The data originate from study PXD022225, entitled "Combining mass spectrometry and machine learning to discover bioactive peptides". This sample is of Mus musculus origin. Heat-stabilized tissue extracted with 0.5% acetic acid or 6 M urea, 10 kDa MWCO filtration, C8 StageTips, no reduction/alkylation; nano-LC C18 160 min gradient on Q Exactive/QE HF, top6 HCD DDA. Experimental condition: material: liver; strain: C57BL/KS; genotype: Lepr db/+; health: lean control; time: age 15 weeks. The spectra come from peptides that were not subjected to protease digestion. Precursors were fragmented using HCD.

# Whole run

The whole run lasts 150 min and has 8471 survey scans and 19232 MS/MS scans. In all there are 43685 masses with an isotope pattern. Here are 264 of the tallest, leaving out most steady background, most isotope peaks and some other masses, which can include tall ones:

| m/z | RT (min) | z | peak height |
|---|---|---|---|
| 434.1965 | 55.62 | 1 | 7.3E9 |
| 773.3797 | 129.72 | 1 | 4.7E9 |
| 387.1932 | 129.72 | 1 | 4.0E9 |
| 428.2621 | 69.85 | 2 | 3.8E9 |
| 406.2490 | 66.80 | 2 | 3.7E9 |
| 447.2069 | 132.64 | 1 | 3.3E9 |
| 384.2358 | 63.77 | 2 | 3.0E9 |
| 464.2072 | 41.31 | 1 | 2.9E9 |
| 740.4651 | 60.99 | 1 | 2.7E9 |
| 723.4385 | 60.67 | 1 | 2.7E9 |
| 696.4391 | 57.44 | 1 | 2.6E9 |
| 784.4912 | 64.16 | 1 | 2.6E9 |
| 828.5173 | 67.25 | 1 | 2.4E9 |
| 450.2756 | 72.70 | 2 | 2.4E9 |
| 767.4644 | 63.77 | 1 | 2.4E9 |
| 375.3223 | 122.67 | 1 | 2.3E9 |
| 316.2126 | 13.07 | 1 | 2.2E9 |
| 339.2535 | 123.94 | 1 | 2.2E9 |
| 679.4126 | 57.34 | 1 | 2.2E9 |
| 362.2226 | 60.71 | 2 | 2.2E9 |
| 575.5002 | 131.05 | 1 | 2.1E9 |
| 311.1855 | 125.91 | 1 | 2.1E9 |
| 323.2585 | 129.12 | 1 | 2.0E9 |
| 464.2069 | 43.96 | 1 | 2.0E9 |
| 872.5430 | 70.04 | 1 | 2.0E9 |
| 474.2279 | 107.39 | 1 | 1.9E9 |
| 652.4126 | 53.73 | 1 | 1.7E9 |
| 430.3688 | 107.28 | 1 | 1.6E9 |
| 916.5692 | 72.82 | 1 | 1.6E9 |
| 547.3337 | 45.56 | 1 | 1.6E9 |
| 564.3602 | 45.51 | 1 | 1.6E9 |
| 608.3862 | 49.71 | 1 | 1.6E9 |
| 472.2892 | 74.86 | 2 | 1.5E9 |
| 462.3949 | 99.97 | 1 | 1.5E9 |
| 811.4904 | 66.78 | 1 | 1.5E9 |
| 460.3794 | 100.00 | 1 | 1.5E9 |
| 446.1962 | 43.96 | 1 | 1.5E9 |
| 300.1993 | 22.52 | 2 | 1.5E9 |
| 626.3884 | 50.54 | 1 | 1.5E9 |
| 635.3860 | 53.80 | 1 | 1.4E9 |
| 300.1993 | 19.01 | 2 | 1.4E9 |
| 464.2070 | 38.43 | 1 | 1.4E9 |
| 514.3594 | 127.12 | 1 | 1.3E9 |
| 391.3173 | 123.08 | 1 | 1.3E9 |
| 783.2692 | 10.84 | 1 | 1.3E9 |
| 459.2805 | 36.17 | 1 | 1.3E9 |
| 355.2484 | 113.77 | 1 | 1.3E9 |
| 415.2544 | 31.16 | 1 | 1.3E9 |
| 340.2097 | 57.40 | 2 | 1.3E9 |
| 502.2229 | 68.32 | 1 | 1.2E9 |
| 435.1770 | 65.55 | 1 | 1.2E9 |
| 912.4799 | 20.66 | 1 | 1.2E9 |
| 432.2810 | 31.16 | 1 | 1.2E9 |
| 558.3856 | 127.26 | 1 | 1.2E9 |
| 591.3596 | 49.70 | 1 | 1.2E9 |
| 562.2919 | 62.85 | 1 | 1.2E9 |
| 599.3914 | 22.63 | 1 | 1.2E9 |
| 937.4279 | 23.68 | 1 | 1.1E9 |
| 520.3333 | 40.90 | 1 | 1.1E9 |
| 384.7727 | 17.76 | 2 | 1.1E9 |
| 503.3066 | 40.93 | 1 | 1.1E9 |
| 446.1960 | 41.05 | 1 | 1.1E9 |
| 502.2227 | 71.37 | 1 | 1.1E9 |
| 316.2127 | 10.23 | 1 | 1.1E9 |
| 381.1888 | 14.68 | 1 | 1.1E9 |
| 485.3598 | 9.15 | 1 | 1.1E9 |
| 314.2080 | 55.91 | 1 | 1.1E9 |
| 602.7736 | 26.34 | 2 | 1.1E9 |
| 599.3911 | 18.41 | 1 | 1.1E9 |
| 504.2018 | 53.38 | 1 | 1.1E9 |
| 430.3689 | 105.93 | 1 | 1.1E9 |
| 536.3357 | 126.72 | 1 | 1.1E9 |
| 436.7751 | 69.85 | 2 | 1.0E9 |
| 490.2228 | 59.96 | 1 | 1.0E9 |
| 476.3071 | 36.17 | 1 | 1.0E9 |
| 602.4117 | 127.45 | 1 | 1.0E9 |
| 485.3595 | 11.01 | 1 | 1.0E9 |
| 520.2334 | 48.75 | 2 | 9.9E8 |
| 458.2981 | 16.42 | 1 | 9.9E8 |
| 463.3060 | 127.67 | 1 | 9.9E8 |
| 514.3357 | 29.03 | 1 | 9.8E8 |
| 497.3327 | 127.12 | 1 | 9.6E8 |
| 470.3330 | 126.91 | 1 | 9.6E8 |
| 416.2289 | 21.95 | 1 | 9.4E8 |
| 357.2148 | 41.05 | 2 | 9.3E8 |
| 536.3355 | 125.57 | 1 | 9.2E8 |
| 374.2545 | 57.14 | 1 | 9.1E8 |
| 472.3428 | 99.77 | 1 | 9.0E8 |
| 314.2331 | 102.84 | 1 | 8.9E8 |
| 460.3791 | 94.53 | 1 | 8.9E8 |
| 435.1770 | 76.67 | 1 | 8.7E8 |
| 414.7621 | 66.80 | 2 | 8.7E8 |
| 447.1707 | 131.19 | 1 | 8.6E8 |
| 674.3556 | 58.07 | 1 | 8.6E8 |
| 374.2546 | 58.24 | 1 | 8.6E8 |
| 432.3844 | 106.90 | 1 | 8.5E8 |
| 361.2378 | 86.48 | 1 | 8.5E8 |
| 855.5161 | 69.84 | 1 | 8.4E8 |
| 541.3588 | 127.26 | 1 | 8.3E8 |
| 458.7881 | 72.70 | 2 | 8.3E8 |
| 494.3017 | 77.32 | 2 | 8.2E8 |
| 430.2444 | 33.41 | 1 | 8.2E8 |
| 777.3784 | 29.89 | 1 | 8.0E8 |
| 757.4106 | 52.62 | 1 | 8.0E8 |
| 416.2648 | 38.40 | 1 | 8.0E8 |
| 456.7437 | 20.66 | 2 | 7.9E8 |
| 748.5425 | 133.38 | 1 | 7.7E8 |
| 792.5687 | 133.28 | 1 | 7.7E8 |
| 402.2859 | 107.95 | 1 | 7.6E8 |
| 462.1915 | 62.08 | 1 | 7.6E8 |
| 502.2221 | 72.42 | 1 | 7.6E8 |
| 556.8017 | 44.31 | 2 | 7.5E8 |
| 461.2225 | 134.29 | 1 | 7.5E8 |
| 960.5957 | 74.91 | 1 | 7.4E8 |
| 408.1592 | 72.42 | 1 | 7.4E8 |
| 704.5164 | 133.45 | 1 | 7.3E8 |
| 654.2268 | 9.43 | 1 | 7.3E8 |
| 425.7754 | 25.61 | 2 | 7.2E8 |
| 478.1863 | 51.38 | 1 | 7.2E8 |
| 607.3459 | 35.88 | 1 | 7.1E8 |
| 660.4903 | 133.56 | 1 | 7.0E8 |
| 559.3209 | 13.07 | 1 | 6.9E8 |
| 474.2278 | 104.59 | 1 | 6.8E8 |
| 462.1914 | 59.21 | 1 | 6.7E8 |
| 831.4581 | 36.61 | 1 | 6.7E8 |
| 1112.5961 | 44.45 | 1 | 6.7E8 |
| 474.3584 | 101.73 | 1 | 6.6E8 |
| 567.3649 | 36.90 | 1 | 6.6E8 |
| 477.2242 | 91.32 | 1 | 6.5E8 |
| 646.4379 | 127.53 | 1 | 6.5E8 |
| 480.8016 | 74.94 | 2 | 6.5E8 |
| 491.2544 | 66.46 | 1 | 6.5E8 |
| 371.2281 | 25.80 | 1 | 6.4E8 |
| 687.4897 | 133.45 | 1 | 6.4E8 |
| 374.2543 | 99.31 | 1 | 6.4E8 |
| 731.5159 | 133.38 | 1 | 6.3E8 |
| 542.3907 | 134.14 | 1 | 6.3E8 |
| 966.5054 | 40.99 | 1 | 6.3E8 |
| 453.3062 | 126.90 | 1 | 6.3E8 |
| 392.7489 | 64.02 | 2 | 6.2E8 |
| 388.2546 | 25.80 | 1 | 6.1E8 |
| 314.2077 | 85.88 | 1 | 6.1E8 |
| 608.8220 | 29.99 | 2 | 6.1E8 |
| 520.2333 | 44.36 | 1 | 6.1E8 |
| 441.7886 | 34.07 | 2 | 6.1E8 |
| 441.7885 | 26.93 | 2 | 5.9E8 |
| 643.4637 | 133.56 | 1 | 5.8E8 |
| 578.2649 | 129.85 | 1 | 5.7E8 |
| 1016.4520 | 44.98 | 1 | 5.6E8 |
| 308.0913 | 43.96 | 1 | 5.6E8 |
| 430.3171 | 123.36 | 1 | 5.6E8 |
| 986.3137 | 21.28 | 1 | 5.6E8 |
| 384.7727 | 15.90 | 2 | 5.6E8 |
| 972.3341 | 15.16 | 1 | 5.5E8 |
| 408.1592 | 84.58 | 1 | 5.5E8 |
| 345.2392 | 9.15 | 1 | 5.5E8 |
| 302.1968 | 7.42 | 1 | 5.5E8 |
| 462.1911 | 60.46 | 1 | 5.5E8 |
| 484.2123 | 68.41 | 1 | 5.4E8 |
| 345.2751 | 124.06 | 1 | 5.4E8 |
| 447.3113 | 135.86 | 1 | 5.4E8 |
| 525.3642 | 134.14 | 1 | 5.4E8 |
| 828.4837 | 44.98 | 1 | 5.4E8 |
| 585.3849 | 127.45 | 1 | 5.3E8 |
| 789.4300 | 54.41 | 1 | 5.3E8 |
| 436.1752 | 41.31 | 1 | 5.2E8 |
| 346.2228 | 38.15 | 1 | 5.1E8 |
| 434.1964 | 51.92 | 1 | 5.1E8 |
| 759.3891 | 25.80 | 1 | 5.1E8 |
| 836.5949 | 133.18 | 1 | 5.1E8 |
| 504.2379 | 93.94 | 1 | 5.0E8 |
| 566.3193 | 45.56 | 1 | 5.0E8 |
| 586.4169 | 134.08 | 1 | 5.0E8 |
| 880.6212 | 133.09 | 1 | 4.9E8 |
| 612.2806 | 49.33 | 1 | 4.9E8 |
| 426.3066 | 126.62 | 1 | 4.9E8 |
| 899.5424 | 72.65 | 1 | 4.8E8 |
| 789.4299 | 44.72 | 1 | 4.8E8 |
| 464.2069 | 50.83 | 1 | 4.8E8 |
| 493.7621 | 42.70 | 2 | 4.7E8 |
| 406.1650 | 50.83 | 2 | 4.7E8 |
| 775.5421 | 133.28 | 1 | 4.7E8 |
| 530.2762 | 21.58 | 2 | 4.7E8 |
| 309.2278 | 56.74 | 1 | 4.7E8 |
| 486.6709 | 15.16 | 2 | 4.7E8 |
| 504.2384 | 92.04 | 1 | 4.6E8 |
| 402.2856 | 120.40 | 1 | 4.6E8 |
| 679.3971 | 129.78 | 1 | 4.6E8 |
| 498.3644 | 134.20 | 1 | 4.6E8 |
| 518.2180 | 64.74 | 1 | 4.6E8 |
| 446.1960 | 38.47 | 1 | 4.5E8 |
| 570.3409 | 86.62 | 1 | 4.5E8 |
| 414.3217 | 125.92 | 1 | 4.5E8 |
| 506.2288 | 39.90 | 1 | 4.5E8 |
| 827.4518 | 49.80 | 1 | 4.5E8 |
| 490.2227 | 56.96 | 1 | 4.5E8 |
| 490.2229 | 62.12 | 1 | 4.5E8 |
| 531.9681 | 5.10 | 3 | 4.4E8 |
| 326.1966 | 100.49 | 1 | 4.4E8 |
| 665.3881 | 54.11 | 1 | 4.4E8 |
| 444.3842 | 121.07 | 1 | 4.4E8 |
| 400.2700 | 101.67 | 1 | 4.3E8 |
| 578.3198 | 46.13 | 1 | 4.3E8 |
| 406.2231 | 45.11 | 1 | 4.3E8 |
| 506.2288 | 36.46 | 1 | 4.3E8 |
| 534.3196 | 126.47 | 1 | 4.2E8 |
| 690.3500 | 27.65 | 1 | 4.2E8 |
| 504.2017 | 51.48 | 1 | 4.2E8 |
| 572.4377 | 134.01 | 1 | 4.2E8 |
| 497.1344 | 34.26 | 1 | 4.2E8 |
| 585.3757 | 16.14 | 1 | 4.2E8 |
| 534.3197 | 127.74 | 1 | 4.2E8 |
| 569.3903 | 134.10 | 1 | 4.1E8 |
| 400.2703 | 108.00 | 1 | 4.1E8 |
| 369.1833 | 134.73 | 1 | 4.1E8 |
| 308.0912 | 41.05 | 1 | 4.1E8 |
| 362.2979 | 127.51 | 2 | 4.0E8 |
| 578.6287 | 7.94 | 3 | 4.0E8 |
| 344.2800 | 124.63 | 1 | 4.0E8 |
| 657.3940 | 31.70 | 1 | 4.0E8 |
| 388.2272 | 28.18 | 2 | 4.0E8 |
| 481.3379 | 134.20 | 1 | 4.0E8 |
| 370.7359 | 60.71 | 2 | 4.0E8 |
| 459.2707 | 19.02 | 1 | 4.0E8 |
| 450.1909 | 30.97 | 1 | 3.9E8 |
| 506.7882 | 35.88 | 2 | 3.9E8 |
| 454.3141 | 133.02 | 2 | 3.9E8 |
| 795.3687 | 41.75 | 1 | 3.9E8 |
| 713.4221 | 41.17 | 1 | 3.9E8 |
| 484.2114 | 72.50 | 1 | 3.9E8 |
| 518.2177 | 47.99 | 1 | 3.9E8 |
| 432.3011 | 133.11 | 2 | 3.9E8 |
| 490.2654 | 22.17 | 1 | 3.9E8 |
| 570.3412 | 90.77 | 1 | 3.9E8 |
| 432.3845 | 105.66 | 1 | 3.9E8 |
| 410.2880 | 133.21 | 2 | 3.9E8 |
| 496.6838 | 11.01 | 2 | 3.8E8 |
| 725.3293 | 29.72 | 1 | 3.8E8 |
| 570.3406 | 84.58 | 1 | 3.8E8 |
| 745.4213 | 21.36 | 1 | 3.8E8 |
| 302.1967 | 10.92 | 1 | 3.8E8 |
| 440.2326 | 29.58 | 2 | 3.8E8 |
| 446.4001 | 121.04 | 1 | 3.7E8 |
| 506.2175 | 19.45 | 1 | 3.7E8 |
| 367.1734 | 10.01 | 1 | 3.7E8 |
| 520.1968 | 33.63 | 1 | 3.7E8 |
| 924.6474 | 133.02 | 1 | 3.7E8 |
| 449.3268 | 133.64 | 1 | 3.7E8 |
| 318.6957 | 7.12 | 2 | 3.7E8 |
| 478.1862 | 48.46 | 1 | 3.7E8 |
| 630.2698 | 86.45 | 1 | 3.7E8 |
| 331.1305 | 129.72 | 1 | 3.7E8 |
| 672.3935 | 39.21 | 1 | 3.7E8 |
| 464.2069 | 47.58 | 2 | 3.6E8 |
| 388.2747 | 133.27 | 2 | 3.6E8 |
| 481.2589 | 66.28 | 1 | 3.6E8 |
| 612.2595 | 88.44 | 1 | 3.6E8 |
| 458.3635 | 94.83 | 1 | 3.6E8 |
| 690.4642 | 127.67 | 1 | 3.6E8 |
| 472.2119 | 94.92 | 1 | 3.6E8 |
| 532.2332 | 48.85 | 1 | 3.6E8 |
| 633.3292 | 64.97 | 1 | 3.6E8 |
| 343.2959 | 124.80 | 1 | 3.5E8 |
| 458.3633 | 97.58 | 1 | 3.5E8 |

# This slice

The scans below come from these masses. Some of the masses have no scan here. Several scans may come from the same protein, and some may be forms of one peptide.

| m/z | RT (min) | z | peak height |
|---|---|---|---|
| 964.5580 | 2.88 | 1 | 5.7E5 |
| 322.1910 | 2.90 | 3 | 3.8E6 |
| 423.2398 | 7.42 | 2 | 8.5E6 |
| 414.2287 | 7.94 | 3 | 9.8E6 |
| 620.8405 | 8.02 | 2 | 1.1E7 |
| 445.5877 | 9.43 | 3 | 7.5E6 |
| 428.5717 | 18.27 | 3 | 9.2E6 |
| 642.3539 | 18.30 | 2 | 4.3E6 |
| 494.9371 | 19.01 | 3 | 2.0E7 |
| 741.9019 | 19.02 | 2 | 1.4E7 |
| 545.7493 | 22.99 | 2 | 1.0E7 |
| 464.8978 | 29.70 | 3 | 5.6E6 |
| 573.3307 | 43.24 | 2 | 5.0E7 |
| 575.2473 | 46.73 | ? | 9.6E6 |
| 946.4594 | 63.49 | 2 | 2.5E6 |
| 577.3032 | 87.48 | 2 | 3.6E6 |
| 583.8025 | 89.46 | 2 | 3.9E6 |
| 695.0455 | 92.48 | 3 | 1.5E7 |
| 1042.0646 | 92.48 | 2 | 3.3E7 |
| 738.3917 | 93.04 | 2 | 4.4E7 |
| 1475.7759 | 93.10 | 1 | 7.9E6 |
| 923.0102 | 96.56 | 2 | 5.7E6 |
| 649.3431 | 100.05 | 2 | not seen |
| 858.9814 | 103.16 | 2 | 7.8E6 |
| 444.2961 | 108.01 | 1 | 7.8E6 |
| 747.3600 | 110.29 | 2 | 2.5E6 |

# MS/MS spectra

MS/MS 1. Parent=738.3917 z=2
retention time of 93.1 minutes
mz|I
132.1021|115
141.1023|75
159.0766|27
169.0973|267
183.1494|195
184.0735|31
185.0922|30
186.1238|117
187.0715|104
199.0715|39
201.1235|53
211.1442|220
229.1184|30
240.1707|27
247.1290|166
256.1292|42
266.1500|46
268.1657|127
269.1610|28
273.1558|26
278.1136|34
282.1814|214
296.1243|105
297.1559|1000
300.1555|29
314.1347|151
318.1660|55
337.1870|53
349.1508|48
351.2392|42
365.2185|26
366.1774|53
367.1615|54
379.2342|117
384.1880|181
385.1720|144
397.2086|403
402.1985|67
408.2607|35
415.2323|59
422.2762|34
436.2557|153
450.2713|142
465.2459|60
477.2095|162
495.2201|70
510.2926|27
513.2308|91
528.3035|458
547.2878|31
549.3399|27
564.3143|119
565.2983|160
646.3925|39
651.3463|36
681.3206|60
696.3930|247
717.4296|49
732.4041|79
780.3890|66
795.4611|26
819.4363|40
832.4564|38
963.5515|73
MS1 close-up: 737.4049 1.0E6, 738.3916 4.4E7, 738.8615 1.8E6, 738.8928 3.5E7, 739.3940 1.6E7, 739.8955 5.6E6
Leading candidate: [Acetyl]-SSPAQPAVPAPLADL
Match probability: 99%
Other possibilities: none close
From: Aldehyde dehydrogenase 1A1 (Aldh1a1, P24549)
What each peak is: 132.1021 y1, 199.0715 b2-H2O, 229.1184 y2-H2O, 247.1290 y2, 256.1292 internal-SPA, 266.1500 internal-PAP, 268.1657 internal-PAV, 282.1814 internal-APL, 296.1243 b3-H2O, 297.1559 internal-PAQ, 300.1555 y3-H2O, 314.1347 b3, 318.1660 y3, 365.2185 internal-PAVP, 367.1615 b4-H2O, 379.2342 internal-PAPL, 384.1880 internal-SPAQ, 385.1720 b4, 397.2086 internal-PLAD, 436.2557 internal-PAVPA, 450.2713 internal-PAPLA, 465.2459 internal-PAQPA, 495.2201 b5-H2O, 510.2926 y5-H2O, 513.2308 b5, 528.3035 y5, 564.3143 internal-PAQPAV, 565.2983 internal-PAPLAD, 681.3206 b7, 696.3930 y7, 780.3890 b8, 795.4611 y8, 963.5515 y10

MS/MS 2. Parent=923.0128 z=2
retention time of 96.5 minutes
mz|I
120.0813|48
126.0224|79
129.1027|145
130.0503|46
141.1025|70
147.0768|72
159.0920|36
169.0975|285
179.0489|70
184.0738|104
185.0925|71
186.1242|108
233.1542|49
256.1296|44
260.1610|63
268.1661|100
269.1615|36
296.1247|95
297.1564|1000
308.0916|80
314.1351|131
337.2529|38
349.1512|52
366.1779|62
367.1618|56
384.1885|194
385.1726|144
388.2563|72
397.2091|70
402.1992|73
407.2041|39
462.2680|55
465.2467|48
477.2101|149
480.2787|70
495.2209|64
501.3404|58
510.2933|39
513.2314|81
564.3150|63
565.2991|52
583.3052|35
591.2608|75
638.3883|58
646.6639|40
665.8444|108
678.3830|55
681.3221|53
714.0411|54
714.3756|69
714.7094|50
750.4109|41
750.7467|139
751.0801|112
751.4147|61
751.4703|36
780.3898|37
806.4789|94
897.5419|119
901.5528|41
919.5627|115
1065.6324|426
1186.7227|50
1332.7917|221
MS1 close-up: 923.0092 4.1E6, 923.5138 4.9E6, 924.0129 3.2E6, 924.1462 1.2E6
Against scan 1, this peptide measures about 369.24 Da heavier. The peaks in common include scan 1's b3, b4, b5, b7 and b8. Moved by the same mass: scan 1's y1 to 501.3404 (y4 here), y5 to 897.5419 (y8 here), y7 to 1065.6324 (y10 here), y10 to 1332.7917 (y13 here).
Leading candidate: [Acetyl]-SSPAQPAVPAPLADLKIQ
Match probability: 99%
Other possibilities: none close
From: Aldehyde dehydrogenase 1A1 (Aldh1a1, P24549)
What each peak is: 130.0503 b1, 147.0768 y1, 256.1296 internal-SPA, 260.1610 y2, 268.1661 internal-PAV, 296.1247 b3-H2O, 297.1564 internal-PAQ, 314.1351 b3, 367.1618 b4-H2O, 384.1885 internal-SPAQ, 385.1726 b4, 388.2563 y3, 397.2091 internal-PLAD, 465.2467 internal-PAQPA, 495.2209 b5-H2O, 501.3404 y4, 510.2933 internal-PLADL, 513.2314 b5, 564.3150 internal-PAQPAV, 565.2991 internal-PAPLAD, 638.3883 internal-PLADLK, 681.3221 b7, 780.3898 b8, 897.5419 y8, 1065.6324 y10, 1332.7917 y13

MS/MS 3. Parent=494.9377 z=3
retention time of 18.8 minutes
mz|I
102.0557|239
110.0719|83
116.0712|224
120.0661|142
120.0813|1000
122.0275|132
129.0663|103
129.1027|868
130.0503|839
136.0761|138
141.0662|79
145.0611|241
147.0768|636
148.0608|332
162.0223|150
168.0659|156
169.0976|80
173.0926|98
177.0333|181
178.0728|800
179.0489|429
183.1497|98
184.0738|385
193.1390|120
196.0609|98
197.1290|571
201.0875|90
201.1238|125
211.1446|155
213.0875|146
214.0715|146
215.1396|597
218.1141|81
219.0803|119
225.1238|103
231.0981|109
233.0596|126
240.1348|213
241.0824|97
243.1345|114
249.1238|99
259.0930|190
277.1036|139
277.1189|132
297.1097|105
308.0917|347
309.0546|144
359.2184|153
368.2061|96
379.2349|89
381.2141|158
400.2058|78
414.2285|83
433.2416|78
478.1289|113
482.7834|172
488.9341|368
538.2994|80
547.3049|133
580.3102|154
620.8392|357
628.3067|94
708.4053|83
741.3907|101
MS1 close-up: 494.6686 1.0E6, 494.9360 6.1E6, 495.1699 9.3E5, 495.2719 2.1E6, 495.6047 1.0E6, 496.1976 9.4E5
Leading candidate: ELFEKQKFKSAQ
Match probability: 99%
Other possibilities: none close
From: Betaine--homocysteine S-methyltransferase 1 (Bhmt, O35490)
What each peak is: 102.0557 a1, 120.0813 immonium F, 129.0663 y1-H2O, 130.0503 y1-NH3, 147.0768 y1, 201.0875 y2-NH3, 215.1396 a2, 218.1141 y2, 225.1238 b2-H2O, 243.1345 b2, 414.2285 y10^3, 433.2416 y4, 482.7834 y8^2, 488.9341 p-H2O^3, 538.2994 y9-H2O^2, 547.3049 y9^2, 580.3102 y5, 620.8392 y10^2, 708.4053 y6

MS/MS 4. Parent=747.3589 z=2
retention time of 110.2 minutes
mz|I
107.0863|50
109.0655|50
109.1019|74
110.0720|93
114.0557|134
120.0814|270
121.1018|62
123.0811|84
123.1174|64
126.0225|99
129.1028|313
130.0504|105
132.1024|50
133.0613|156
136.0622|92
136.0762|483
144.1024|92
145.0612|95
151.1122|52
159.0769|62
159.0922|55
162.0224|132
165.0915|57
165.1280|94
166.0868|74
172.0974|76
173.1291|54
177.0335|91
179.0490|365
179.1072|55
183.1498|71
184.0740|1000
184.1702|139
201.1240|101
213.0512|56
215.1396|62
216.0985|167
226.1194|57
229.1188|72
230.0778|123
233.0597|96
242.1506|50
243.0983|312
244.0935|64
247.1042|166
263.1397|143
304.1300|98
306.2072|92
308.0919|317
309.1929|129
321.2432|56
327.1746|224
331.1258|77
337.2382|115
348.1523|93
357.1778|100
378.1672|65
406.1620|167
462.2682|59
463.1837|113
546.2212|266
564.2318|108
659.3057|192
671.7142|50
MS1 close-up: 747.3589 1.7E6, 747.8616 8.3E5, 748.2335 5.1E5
Leading candidate: [Acetyl]-AEYGTLLQDLTNN
Match probability: 99%
Other possibilities: none close
From: Astrocytic phosphoprotein PEA-15 (Pea15, Q62048)
What each peak is: 114.0557 b1, 133.0613 y1, 136.0762 immonium Y, 230.0778 y2-NH3, 243.0983 b2, 247.1042 y2, 331.1258 y3-NH3, 348.1523 y3, 357.1778 internal-LQD, 378.1672 a3, 406.1620 b3, 463.1837 b4, 546.2212 b5-H2O, 564.2318 b5, 659.3057 b6-H2O

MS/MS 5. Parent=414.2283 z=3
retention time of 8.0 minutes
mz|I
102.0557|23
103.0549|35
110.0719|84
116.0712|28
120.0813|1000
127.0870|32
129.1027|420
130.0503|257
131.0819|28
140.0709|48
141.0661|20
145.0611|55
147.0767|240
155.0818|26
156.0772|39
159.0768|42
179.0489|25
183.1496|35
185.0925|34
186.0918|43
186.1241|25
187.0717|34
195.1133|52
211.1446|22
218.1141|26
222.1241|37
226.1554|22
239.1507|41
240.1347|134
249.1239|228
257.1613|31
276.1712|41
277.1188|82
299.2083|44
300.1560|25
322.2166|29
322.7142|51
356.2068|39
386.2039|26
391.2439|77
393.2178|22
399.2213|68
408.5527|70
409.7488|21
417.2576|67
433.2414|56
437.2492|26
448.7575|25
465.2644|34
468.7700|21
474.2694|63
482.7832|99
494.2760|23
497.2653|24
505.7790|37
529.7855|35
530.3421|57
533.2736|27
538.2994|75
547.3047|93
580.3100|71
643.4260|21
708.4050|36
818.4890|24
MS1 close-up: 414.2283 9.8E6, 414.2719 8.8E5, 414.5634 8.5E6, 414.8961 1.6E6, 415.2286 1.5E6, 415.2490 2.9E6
Against scan 3, this peptide measures about 242.13 Da lighter. Shared peaks include that scan's y1, y2, y4, y5, y6, y8^2 and y9^2.
Leading candidate: FEKQKFKSAQ
Match probability: 99%
Other possibilities: none close
From: Betaine--homocysteine S-methyltransferase 1 (Bhmt, O35490)
What each peak is: 102.0557 immonium E, 120.0813 immonium F, 130.0503 y1-NH3, 131.0819 internal-SA-CO, 141.0661 internal-SA-H2O, 147.0767 y1, 159.0768 internal-SA, 218.1141 y2, 249.1239 a2, 257.1613 internal-KQ, 276.1712 internal-KF, 277.1188 b2, 386.2039 internal-EKQ, 408.5527 p-NH3^3, 433.2414 y4, 468.7700 b7^2, 474.2694 y8-NH3^2, 482.7832 y8^2, 533.2736 b4, 538.2994 y9-H2O^2, 547.3047 y9^2, 580.3100 y5, 708.4050 y6

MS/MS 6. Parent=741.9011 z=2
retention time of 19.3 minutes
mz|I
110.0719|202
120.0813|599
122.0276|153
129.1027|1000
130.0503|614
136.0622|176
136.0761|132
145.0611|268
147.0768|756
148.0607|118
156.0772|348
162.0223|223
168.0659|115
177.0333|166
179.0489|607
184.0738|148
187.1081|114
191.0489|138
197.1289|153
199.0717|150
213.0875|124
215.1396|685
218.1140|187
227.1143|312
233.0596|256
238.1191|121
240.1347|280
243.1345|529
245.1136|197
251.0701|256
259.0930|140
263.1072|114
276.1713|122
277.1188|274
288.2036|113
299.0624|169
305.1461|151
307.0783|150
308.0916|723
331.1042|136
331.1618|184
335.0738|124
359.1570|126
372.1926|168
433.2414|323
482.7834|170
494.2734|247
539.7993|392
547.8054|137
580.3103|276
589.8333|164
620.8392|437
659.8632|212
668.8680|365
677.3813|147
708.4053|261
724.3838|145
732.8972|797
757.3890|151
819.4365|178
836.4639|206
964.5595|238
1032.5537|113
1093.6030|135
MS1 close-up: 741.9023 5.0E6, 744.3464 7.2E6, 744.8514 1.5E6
The same neutral mass as scan 3, at another charge. The peaks in common include scan 3's b2, y1, y2, y4, y5, y6, y8^2 and y10^2.
Leading candidate: ELFEKQKFKSAQ
Match probability: 99%
Other possibilities: none close
From: Betaine--homocysteine S-methyltransferase 1 (Bhmt, O35490)
What each peak is: 120.0813 immonium F, 130.0503 y1-NH3, 147.0768 y1, 215.1396 a2, 218.1140 y2, 243.1345 b2, 276.1713 internal-KF, 277.1188 internal-FE, 305.1461 y3, 372.1926 b3-H2O, 433.2414 y4, 482.7834 y8^2, 580.3103 y5, 589.8333 b9^2, 620.8392 y10^2, 659.8632 b11-H2O^2, 668.8680 b11^2, 677.3813 y11^2, 708.4053 y6, 732.8972 p-H2O^2, 757.3890 b6-H2O, 819.4365 y7-NH3, 836.4639 y7, 964.5595 y8, 1032.5537 b8-H2O, 1093.6030 y9

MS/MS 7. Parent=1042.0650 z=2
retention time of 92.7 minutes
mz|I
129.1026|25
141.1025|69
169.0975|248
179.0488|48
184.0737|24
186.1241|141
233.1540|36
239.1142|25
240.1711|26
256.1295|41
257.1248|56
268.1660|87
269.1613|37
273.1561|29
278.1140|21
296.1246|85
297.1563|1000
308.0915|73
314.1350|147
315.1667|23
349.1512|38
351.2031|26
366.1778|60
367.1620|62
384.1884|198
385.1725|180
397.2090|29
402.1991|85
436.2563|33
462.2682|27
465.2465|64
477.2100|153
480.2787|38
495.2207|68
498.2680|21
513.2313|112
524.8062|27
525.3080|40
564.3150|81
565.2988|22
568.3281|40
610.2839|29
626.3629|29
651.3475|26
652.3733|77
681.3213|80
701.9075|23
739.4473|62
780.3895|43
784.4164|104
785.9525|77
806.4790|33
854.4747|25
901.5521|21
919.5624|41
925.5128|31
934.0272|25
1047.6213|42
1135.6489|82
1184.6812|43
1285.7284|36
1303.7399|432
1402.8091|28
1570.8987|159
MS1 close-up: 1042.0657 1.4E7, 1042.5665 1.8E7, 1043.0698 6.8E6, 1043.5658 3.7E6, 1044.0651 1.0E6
Compared with scan 2, the neutral mass is about 238.10 Da heavier. Recurring here: that scan's b3, b4, b5, b7 and b8. Moved by the same mass: scan 2's y2 to 498.2680 (y4 here), y3 to 626.3629 (y5 here), y4 to 739.4473 (y6 here), y8 to 1135.6489 (y10 here), y10 to 1303.7399 (y12 here).
Leading candidate: [Acetyl]-SSPAQPAVPAPLADLKIQHT
Match probability: 99%
Other possibilities: none close
From: Aldehyde dehydrogenase 1A1 (Aldh1a1, P24549)
What each peak is: 141.1025 internal-PA-CO, 169.0975 internal-PA, 239.1142 y2-H2O, 256.1295 internal-SPA, 257.1248 y2, 268.1660 internal-PAV, 296.1246 b3-H2O, 297.1563 internal-PAQ, 314.1350 b3, 367.1620 b4-H2O, 384.1884 internal-SPAQ, 385.1725 b4, 397.2090 internal-PLAD, 436.2563 internal-PAVPA, 465.2465 internal-PAQPA, 495.2207 b5-H2O, 498.2680 y4, 513.2313 b5, 564.3150 internal-PAQPAV, 565.2988 internal-PAPLAD, 568.3281 y10^2, 610.2839 b6, 626.3629 y5, 652.3733 y12^2, 681.3213 b7, 701.9075 y13^2, 739.4473 y6, 780.3895 b8, 785.9525 y15^2, 854.4747 y7, 925.5128 y8, 934.0272 y18^2, 1135.6489 y10, 1285.7284 y12-H2O, 1303.7399 y12, 1402.8091 y13, 1570.8987 y15

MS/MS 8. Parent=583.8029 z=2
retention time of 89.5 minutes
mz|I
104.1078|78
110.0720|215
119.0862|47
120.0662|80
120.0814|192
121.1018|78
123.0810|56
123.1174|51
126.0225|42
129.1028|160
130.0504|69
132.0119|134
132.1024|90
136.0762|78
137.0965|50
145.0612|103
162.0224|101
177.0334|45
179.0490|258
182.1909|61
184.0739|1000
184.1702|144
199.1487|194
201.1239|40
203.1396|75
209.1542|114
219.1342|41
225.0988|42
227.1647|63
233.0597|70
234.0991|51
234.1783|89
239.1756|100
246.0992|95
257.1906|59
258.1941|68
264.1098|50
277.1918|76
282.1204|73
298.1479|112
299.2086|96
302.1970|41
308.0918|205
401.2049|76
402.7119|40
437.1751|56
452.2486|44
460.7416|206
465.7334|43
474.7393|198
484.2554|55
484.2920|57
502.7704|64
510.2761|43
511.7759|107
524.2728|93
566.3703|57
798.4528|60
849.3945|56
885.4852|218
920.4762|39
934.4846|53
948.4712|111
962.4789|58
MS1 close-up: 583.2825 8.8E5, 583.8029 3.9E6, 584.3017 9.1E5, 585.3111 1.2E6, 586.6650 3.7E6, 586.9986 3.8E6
Leading candidate: GSHSLRYFVT
Match probability: 99%
Other possibilities: none close
From: H-2 class I histocompatibility antigen, D-D alpha chain (H2-D1, P01900)
What each peak is: 110.0720 immonium H, 120.0662 y1, 120.0814 immonium F, 136.0762 immonium Y, 145.0612 b2, 201.1239 y2-H2O, 219.1342 y2, 264.1098 b3-H2O, 282.1204 b3, 401.2049 b7^2, 465.7334 b8-H2O^2, 474.7393 b8^2, 502.7704 y8-H2O^2, 511.7759 y8^2, 524.2728 b9^2, 798.4528 y6, 885.4852 y7, 920.4762 a8, 948.4712 b8

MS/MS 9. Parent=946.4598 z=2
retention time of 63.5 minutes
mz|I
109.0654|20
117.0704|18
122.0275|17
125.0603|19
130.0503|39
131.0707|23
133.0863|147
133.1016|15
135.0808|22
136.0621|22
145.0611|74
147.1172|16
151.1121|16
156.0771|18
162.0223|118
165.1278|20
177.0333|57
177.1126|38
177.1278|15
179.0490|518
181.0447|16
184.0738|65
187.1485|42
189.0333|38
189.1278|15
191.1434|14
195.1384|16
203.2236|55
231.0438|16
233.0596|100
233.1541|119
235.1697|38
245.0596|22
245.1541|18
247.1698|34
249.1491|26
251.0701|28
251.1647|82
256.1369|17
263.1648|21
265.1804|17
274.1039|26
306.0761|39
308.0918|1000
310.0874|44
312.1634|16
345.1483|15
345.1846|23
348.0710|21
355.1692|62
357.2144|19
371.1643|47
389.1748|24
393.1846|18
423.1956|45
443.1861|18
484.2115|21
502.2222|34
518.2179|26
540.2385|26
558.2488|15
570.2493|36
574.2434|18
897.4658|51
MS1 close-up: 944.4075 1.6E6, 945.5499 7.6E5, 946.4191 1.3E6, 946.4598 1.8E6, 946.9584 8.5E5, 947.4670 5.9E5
Leading candidate: no confident match

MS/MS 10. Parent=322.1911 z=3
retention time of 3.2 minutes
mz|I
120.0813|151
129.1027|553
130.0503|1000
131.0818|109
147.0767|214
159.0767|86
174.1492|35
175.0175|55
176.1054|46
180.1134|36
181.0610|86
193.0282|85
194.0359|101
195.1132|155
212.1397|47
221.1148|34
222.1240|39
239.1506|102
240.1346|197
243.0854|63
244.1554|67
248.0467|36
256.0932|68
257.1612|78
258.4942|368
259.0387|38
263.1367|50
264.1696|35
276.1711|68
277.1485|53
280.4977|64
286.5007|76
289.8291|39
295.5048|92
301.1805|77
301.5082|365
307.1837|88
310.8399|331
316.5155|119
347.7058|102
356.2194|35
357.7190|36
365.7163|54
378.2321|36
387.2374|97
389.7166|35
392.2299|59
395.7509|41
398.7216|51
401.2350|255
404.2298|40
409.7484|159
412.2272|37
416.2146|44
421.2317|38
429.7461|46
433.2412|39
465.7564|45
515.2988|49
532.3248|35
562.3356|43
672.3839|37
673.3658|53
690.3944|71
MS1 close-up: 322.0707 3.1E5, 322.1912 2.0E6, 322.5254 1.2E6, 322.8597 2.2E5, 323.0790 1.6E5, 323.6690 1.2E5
Against scan 5, the neutral mass is about 276.11 Da lighter. Recurring here: scan 5's y1 and y4. Moved by the same mass: scan 5's b4 to 257.1612 (b2 here).
Leading candidate: KQKFKSAQ
Match probability: 90%
Other possibilities: none close
From: Betaine--homocysteine S-methyltransferase 1 (Bhmt, O35490)
What each peak is: 120.0813 immonium F, 130.0503 y1-NH3, 147.0767 y1, 239.1506 b2-H2O, 240.1346 b2-NH3, 257.1612 b2, 316.5155 p-NH3^3, 365.7163 b6-NH3^2, 401.2350 b7-NH3^2, 404.2298 internal-QKF, 409.7484 b7^2, 416.2146 y4-NH3, 433.2412 y4, 515.2988 b4-NH3, 532.3248 b4, 690.3944 y6-H2O

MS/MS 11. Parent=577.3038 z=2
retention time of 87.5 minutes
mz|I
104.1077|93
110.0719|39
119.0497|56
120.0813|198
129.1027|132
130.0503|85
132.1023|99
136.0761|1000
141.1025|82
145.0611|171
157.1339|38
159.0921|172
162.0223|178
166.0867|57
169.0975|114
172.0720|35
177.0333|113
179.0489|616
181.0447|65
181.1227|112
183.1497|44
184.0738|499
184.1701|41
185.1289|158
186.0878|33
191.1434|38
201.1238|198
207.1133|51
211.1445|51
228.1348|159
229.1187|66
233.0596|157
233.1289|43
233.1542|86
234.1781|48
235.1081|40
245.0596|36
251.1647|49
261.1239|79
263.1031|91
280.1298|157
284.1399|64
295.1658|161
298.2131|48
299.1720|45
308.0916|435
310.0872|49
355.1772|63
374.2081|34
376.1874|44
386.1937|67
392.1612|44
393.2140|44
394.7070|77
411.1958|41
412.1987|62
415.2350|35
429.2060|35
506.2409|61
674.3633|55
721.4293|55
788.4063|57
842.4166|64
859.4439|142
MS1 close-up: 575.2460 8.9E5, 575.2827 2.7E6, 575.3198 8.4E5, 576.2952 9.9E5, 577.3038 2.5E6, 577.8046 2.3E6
Leading candidate: NGGKVFANAYL
Match probability: 80%
Other possibilities: something unlisted [20%]
From: Aldehyde dehydrogenase 1A1 (Aldh1a1, P24549), if the peptide is right
What each peak is: 120.0813 immonium F, 132.1023 y1, 136.0761 immonium Y, 172.0720 b2, 295.1658 y2, 386.1937 b8-NH3^2, 394.7070 b8^2, 674.3633 b7, 788.4063 b8, 842.4166 b9-NH3, 859.4439 b9

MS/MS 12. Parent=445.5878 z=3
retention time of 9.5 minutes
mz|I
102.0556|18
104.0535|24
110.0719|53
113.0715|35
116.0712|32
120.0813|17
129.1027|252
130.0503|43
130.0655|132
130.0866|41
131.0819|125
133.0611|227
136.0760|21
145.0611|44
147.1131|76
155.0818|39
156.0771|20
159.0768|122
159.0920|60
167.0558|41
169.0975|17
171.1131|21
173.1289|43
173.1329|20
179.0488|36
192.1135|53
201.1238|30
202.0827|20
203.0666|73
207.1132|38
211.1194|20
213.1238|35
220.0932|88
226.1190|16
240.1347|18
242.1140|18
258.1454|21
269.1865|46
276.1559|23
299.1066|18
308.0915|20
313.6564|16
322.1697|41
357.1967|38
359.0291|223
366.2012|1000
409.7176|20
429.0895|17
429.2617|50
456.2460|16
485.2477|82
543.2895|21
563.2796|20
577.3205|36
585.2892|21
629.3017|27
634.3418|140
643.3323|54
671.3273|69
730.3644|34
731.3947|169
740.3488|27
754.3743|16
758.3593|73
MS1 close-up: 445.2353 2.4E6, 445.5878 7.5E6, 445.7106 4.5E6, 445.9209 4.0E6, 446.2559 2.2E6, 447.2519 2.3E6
Leading candidate: KTVAMKISQKNS
Match probability: 60%
Other possibilities: something unlisted [40%]
From: Aldehyde dehydrogenase 1A1 (Aldh1a1, P24549), if the peptide is right
What each peak is: 104.0535 immonium M, 202.0827 y2-H2O, 203.0666 y2-NH3, 213.1238 b2-NH3, 220.0932 y2, 563.2796 y5

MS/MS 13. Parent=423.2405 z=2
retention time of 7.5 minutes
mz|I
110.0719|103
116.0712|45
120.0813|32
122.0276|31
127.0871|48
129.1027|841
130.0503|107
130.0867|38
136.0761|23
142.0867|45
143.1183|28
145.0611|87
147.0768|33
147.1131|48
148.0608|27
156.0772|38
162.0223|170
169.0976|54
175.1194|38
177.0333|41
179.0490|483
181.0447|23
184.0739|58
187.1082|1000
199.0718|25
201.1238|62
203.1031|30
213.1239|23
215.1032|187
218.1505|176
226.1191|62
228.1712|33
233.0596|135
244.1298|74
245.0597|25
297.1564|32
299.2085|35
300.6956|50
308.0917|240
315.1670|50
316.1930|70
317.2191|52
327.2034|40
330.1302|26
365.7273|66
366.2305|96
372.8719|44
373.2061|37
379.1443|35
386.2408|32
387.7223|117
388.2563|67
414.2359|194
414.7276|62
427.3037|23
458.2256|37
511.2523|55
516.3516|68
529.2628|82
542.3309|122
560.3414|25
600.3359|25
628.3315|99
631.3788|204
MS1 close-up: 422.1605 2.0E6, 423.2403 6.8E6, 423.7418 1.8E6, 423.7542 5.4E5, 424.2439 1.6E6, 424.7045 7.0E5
Leading candidate: DVDKAVKA
Match probability: 98%
Other possibilities: none close
From: Aldehyde dehydrogenase 1A1 (Aldh1a1, P24549) (or a close relative)
What each peak is: 187.1082 a2, 201.1238 y2-NH3, 215.1032 b2, 218.1505 y2, 299.2085 y3-H2O, 315.1670 internal-DKA, 316.1930 y6^2, 317.2191 y3, 330.1302 b3, 365.7273 y7^2, 388.2563 y4, 414.2359 p-H2O^2, 414.7276 p-NH3^2, 427.3037 internal-KAVK, 458.2256 b4, 511.2523 b5-H2O, 516.3516 y5, 529.2628 b5, 600.3359 a6, 628.3315 b6, 631.3788 y6

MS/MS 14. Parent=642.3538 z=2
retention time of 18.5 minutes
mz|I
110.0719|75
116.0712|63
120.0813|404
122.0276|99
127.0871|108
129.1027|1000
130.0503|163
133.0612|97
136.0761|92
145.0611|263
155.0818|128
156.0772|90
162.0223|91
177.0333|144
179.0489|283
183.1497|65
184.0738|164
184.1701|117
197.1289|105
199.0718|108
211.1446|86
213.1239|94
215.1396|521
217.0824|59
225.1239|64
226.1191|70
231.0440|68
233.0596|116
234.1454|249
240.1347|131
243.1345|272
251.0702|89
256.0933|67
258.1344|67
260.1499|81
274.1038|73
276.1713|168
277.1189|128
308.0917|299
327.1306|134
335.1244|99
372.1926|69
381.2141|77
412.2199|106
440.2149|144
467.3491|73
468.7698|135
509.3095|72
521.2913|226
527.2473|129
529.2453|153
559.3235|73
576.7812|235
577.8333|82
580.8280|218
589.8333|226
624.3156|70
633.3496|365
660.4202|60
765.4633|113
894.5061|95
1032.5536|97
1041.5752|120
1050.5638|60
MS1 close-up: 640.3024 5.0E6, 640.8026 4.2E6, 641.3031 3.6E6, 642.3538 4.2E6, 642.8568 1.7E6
Relative to scan 6, this peptide measures about 199.09 Da lighter. Shared peaks include that scan's b2 and b9^2. Moved by the same mass: scan 6's y4 to 234.1454 (y2 here), y5 to 381.2141 (y3 here), y6 to 509.3095 (y4 here), y8 to 765.4633 (y6 here), y9 to 894.5061 (y7 here).
Leading candidate: ELFEKQKFKS
Match probability: 99%
Other possibilities: none close
From: Betaine--homocysteine S-methyltransferase 1 (Bhmt, O35490)
What each peak is: 120.0813 immonium F, 215.1396 a2, 225.1239 b2-H2O, 234.1454 y2, 243.1345 b2, 372.1926 b3-H2O, 381.2141 y3, 509.3095 y4, 521.2913 y8^2, 577.8333 y9^2, 580.8280 b9-H2O^2, 589.8333 b9^2, 633.3496 p-H2O^2, 765.4633 y6, 894.5061 y7, 1032.5536 b8-H2O, 1041.5752 y8, 1050.5638 b8

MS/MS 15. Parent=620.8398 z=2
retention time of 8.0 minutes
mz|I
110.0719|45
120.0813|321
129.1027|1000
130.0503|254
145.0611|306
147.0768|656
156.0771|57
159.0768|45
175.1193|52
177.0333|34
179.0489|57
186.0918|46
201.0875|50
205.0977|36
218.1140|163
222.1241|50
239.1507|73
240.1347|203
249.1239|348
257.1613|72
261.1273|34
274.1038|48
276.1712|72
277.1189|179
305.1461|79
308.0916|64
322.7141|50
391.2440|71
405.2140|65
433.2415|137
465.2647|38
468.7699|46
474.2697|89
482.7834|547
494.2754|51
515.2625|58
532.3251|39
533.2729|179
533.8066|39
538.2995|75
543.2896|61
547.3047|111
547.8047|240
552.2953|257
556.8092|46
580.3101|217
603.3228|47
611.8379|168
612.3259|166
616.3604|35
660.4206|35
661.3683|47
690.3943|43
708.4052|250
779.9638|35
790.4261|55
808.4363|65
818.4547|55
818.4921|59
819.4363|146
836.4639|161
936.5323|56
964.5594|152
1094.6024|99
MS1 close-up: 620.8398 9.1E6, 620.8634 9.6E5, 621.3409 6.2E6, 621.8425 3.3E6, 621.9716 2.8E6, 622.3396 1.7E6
The same neutral mass as scan 5, at another charge and at about the same time. Recurring here: that scan's b7^2, y1, y2, y4, y5, y6, y8^2 and y9^2.
Leading candidate: FEKQKFKSAQ
Match probability: 99%
Other possibilities: none close
From: Betaine--homocysteine S-methyltransferase 1 (Bhmt, O35490)
What each peak is: 120.0813 immonium F, 130.0503 y1-NH3, 147.0768 y1, 159.0768 internal-SA, 201.0875 y2-NH3, 218.1140 y2, 249.1239 a2, 257.1613 internal-KQ, 276.1712 internal-KF, 277.1189 b2, 305.1461 y3, 405.2140 b3, 433.2415 y4, 468.7699 b7^2, 474.2697 y8-NH3^2, 482.7834 y8^2, 515.2625 b4-H2O, 532.3251 internal-KQKF, 533.2729 b4, 538.2995 y9-H2O^2, 547.3047 y9^2, 547.8047 b9^2, 580.3101 y5, 611.8379 p-H2O^2, 612.3259 p-NH3^2, 661.3683 b5, 690.3943 y6-H2O, 708.4052 y6, 790.4261 b6-H2O, 808.4363 b6, 818.4547 y7-H2O, 819.4363 y7-NH3, 836.4639 y7, 936.5323 b7, 964.5594 y8, 1094.6024 b9

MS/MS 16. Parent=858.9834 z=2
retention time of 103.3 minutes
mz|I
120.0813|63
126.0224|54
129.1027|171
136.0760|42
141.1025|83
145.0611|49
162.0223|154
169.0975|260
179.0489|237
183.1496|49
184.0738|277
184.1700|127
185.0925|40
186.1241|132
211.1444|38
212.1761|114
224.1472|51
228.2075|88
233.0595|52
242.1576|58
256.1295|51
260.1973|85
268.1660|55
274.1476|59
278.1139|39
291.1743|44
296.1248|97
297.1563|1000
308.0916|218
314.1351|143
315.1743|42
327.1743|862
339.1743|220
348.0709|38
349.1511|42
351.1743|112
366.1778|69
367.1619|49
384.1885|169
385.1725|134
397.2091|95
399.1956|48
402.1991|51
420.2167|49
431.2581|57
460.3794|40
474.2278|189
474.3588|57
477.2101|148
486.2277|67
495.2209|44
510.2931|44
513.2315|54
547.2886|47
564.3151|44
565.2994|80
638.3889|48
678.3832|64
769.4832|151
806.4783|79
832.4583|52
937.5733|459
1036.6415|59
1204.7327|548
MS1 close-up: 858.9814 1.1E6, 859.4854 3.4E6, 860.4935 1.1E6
Compared with scan 2, this peptide measures about 128.06 Da lighter. Shared peaks include that scan's b3, b4 and b5. Moved by the same mass: that scan's y3 to 260.1973 (y2 here), y8 to 769.4832 (y7 here), y10 to 937.5733 (y9 here), y13 to 1204.7327 (y12 here).
Leading candidate: [Acetyl]-SSPAQPAVPAPLADLKI
Match probability: 90%
Other possibilities: none close
From: Aldehyde dehydrogenase 1A1 (Aldh1a1, P24549)
What each peak is: 256.1295 internal-SPA, 260.1973 y2, 268.1660 internal-PAV, 296.1248 b3-H2O, 297.1563 internal-PAQ, 314.1351 b3, 367.1619 b4-H2O, 384.1885 internal-SPAQ, 385.1725 b4, 397.2091 internal-PLAD, 495.2209 b5-H2O, 510.2931 internal-PLADL, 513.2315 b5, 564.3151 internal-PAQPAV, 565.2994 internal-PAPLAD, 638.3889 internal-PLADLK, 769.4832 y7, 937.5733 y9, 1036.6415 y10, 1204.7327 y12

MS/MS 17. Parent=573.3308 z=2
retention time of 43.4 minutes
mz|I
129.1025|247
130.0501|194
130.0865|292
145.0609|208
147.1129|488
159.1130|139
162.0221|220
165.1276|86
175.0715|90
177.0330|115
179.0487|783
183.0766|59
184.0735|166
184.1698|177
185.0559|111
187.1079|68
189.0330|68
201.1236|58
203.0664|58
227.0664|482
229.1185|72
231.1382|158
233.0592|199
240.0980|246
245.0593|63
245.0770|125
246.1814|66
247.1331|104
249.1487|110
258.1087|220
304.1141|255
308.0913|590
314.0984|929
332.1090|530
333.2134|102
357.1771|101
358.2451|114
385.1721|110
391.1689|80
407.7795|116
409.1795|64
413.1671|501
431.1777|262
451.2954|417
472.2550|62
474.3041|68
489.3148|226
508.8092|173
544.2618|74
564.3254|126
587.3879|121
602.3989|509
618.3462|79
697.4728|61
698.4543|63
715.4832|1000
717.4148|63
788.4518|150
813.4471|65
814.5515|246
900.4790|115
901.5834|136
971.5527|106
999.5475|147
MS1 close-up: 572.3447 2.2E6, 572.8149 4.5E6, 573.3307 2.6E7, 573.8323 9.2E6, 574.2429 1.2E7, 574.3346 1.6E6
Leading candidate: EDSVKVVKNK
Match probability: 90%
Other possibilities: none close
What each peak is: 129.1025 y1-H2O, 130.0865 y1-NH3, 147.1129 y1, 159.1130 internal-SV-CO, 175.0715 internal-DS-CO, 185.0559 internal-DS-H2O, 187.1079 internal-SV, 203.0664 internal-DS, 227.0664 b2-H2O, 245.0770 b2, 304.1141 a3, 314.0984 b3-H2O, 332.1090 b3, 358.2451 y6^2, 407.7795 y7^2, 413.1671 b4-H2O, 431.1777 b4, 451.2954 y8^2, 508.8092 y9^2, 564.3254 p-H2O^2, 587.3879 y5, 698.4543 y6-NH3, 715.4832 y6, 814.5515 y7, 901.5834 y8, 971.5527 a9, 999.5475 b9

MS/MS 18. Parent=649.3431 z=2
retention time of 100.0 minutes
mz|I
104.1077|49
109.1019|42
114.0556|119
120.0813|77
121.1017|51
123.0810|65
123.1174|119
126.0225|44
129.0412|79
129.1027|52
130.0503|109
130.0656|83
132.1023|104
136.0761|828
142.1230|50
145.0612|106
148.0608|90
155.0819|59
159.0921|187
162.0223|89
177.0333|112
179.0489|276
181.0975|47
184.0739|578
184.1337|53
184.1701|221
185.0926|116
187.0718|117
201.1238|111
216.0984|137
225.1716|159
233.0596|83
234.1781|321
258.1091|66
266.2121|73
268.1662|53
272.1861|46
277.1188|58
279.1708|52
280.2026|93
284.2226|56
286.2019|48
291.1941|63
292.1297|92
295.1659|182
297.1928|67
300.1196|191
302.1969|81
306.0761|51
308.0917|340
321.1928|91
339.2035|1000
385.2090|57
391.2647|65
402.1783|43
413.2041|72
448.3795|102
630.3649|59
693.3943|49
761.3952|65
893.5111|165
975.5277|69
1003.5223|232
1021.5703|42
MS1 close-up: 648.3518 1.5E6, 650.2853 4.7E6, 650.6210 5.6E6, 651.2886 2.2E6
Leading candidate: [Acetyl]-AYQSLRLEYL
Match probability: 99%
Other possibilities: none close
From: Derlin-2 (Derl2, Q8BNI4)
What each peak is: 114.0556 b1, 132.1023 y1, 136.0761 immonium Y, 277.1188 b2, 295.1659 y2, 693.3943 y5, 761.3952 b6, 893.5111 y7, 975.5277 a8, 1003.5223 b8, 1021.5703 y8

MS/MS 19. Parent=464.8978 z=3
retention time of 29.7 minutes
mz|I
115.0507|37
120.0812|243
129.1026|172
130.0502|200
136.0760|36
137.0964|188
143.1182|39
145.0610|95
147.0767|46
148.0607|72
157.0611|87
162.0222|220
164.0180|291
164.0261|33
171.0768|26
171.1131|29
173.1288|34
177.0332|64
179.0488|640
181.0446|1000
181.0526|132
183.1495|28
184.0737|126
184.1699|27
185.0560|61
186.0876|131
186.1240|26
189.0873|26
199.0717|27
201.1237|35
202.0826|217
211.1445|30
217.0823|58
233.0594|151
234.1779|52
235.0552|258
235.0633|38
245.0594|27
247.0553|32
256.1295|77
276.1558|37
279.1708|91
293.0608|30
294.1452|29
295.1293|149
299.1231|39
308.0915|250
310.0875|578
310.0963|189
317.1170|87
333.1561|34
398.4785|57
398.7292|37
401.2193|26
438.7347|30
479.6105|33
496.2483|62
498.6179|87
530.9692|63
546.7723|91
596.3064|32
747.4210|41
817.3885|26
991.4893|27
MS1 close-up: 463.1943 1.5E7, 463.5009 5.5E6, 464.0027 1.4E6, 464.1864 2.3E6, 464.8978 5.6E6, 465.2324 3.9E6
Leading candidate: SNVTDEMRIAKE
Match probability: 90%
Other possibilities: none close
From: Aldehyde dehydrogenase 1A1 (Aldh1a1, P24549) (or a close relative)
What each peak is: 130.0502 y1-H2O, 148.0607 y1, 184.0737 b2-H2O, 185.0560 b2-NH3, 202.0826 b2, 276.1558 y2, 438.7347 y7^2, 496.2483 y8^2, 546.7723 y9^2, 596.3064 y10^2, 747.4210 y6, 991.4893 y8

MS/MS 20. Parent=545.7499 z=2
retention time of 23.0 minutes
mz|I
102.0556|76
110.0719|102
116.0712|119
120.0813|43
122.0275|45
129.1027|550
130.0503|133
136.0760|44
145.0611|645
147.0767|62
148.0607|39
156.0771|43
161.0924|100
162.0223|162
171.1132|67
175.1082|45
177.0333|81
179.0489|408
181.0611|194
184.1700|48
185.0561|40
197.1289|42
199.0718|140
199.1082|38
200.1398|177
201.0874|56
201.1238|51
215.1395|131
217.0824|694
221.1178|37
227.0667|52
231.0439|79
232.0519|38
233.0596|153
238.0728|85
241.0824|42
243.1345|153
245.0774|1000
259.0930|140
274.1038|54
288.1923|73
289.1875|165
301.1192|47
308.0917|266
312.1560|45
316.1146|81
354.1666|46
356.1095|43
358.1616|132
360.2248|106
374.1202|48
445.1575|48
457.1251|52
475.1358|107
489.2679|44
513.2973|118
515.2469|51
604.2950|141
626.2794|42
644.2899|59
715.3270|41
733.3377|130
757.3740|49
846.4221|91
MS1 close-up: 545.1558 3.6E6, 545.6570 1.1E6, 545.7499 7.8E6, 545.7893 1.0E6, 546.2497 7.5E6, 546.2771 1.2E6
Leading candidate: DELEDEAKAA
Match probability: 99%
Other possibilities: none close
From: Cytochrome c oxidase assembly factor 3 homolog, mitochondrial (Coa3, Q9D2R6)
What each peak is: 102.0556 immonium E, 161.0924 y2, 217.0824 a2, 227.0667 b2-H2O, 245.0774 b2, 289.1875 y3, 316.1146 internal-DEA, 356.1095 internal-EDE-H2O, 358.1616 b3, 360.2248 y4, 374.1202 internal-EDE, 445.1575 internal-EDEA, 489.2679 y5, 604.2950 y6, 715.3270 y7-H2O, 733.3377 y7, 846.4221 y8

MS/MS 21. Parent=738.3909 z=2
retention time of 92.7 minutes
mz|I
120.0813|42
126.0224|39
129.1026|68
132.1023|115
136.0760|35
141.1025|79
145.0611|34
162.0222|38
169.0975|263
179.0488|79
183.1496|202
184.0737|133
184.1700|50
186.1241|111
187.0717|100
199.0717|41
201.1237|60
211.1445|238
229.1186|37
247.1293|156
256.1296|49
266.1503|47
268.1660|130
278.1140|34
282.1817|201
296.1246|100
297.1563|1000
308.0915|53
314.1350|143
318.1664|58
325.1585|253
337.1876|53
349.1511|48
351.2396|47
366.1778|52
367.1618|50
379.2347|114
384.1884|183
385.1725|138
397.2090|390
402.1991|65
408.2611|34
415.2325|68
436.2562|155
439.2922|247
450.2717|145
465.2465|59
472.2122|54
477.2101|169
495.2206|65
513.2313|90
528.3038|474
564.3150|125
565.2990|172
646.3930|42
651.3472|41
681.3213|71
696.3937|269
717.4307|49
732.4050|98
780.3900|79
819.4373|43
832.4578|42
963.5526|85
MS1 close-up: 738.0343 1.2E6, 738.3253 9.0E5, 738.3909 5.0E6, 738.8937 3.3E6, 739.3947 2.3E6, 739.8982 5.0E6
Same precursor as scan 1 and at about the same time. Shared peaks include that scan's b7, b8, y1, y2, y3, y5, y7 and y10.
Leading candidate: [Acetyl]-SSPAQPAVPAPLADL
Match probability: 99%
Other possibilities: none close
From: Aldehyde dehydrogenase 1A1 (Aldh1a1, P24549)
What each peak is: 132.1023 y1, 199.0717 b2-H2O, 229.1186 y2-H2O, 247.1293 y2, 256.1296 internal-SPA, 266.1503 internal-PAP, 268.1660 internal-PAV, 282.1817 internal-APL, 296.1246 b3-H2O, 297.1563 internal-PAQ, 314.1350 b3, 318.1664 y3, 367.1618 b4-H2O, 379.2347 internal-PAPL, 384.1884 internal-SPAQ, 385.1725 b4, 397.2090 internal-PLAD, 436.2562 internal-PAVPA, 450.2717 internal-PAPLA, 465.2465 internal-PAQPA, 495.2206 b5-H2O, 513.2313 b5, 528.3038 y5, 564.3150 internal-PAQPAV, 565.2990 internal-PAPLAD, 681.3213 b7, 696.3937 y7, 780.3900 b8, 963.5526 y10

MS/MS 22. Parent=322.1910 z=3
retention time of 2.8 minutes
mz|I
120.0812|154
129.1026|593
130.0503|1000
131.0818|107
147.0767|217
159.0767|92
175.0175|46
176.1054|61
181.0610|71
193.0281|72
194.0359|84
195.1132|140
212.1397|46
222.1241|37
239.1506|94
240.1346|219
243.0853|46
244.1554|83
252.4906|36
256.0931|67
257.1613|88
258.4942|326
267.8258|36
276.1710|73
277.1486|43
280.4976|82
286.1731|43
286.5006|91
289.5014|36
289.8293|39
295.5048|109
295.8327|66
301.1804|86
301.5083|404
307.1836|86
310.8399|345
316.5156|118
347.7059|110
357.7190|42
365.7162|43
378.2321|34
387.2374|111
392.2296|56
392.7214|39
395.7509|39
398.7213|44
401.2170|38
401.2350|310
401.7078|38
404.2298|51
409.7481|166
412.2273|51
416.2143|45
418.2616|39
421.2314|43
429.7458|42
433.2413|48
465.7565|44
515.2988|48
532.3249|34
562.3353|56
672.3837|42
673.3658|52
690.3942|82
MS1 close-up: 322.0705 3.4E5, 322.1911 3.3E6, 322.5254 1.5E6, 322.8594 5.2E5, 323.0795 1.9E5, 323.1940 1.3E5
Same precursor as scan 10 and at about the same time. The peaks in common include scan 10's b2, b4, b7^2, y1 and y4.
Leading candidate: KQKFKSAQ
Match probability: 90%
Other possibilities: none close
From: Betaine--homocysteine S-methyltransferase 1 (Bhmt, O35490)
What each peak is: 120.0812 immonium F, 130.0503 y1-NH3, 147.0767 y1, 239.1506 b2-H2O, 240.1346 b2-NH3, 257.1613 b2, 316.5156 p-NH3^3, 365.7162 b6-NH3^2, 401.2350 b7-NH3^2, 404.2298 internal-QKF, 409.7481 b7^2, 416.2143 y4-NH3, 433.2413 y4, 515.2988 b4-NH3, 532.3249 b4, 690.3942 y6-H2O

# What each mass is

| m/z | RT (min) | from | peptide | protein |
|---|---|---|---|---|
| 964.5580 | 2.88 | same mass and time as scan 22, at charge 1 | KQKFKSAQ | Bhmt |
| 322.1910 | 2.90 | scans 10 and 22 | KQKFKSAQ | Bhmt |
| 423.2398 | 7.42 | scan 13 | DVDKAVKA | Aldh1a1 (or a close relative) |
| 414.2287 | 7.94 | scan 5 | FEKQKFKSAQ | Bhmt |
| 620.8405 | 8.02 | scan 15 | FEKQKFKSAQ | Bhmt |
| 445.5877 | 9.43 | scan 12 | KTVAMKISQKNS (uncertain) | Aldh1a1, if the peptide is right |
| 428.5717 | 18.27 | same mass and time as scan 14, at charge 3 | ELFEKQKFKS | Bhmt |
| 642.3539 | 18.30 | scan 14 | ELFEKQKFKS | Bhmt |
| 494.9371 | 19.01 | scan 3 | ELFEKQKFKSAQ | Bhmt |
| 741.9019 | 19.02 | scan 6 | ELFEKQKFKSAQ | Bhmt |
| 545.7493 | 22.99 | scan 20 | DELEDEAKAA | Coa3 |
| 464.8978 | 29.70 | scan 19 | SNVTDEMRIAKE | Aldh1a1 (or a close relative) |
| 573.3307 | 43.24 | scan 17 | EDSVKVVKNK | - |
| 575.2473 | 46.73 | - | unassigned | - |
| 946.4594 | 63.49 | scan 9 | unassigned | - |
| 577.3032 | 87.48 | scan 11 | NGGKVFANAYL (uncertain) | Aldh1a1, if the peptide is right |
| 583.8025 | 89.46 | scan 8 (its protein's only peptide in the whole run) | GSHSLRYFVT | H2-D1 (rests on one peptide) |
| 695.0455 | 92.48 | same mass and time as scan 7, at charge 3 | [Acetyl]-SSPAQPAVPAPLADLKIQHT | Aldh1a1 |
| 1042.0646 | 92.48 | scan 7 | [Acetyl]-SSPAQPAVPAPLADLKIQHT | Aldh1a1 |
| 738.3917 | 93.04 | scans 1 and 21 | [Acetyl]-SSPAQPAVPAPLADL | Aldh1a1 |
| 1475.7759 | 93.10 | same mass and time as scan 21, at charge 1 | [Acetyl]-SSPAQPAVPAPLADL | Aldh1a1 |
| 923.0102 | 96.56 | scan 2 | [Acetyl]-SSPAQPAVPAPLADLKIQ | Aldh1a1 |
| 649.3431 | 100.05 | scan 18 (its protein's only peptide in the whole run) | [Acetyl]-AYQSLRLEYL | Derl2 (rests on one peptide) |
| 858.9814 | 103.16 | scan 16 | [Acetyl]-SSPAQPAVPAPLADLKI | Aldh1a1 |
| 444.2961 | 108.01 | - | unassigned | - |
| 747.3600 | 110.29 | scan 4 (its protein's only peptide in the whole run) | [Acetyl]-AEYGTLLQDLTNN | Pea15 (rests on one peptide) |

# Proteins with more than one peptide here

- Scans 1, 2, 7, 13, 16, 19 and 21: 6 peptides of Aldehyde dehydrogenase 1A1 (Aldh1a1, P24549). These scans cover residues 2-21, 59-66 and 388-399 of its 501 residues. 2 of the peptides could also come from a close relative. Scans 11 and 12 may belong here too.
- Scans 3, 5, 6, 10, 14, 15 and 22: 4 peptides of Betaine--homocysteine S-methyltransferase 1 (Bhmt, O35490). These scans cover residues 396-407 of its 407 residues.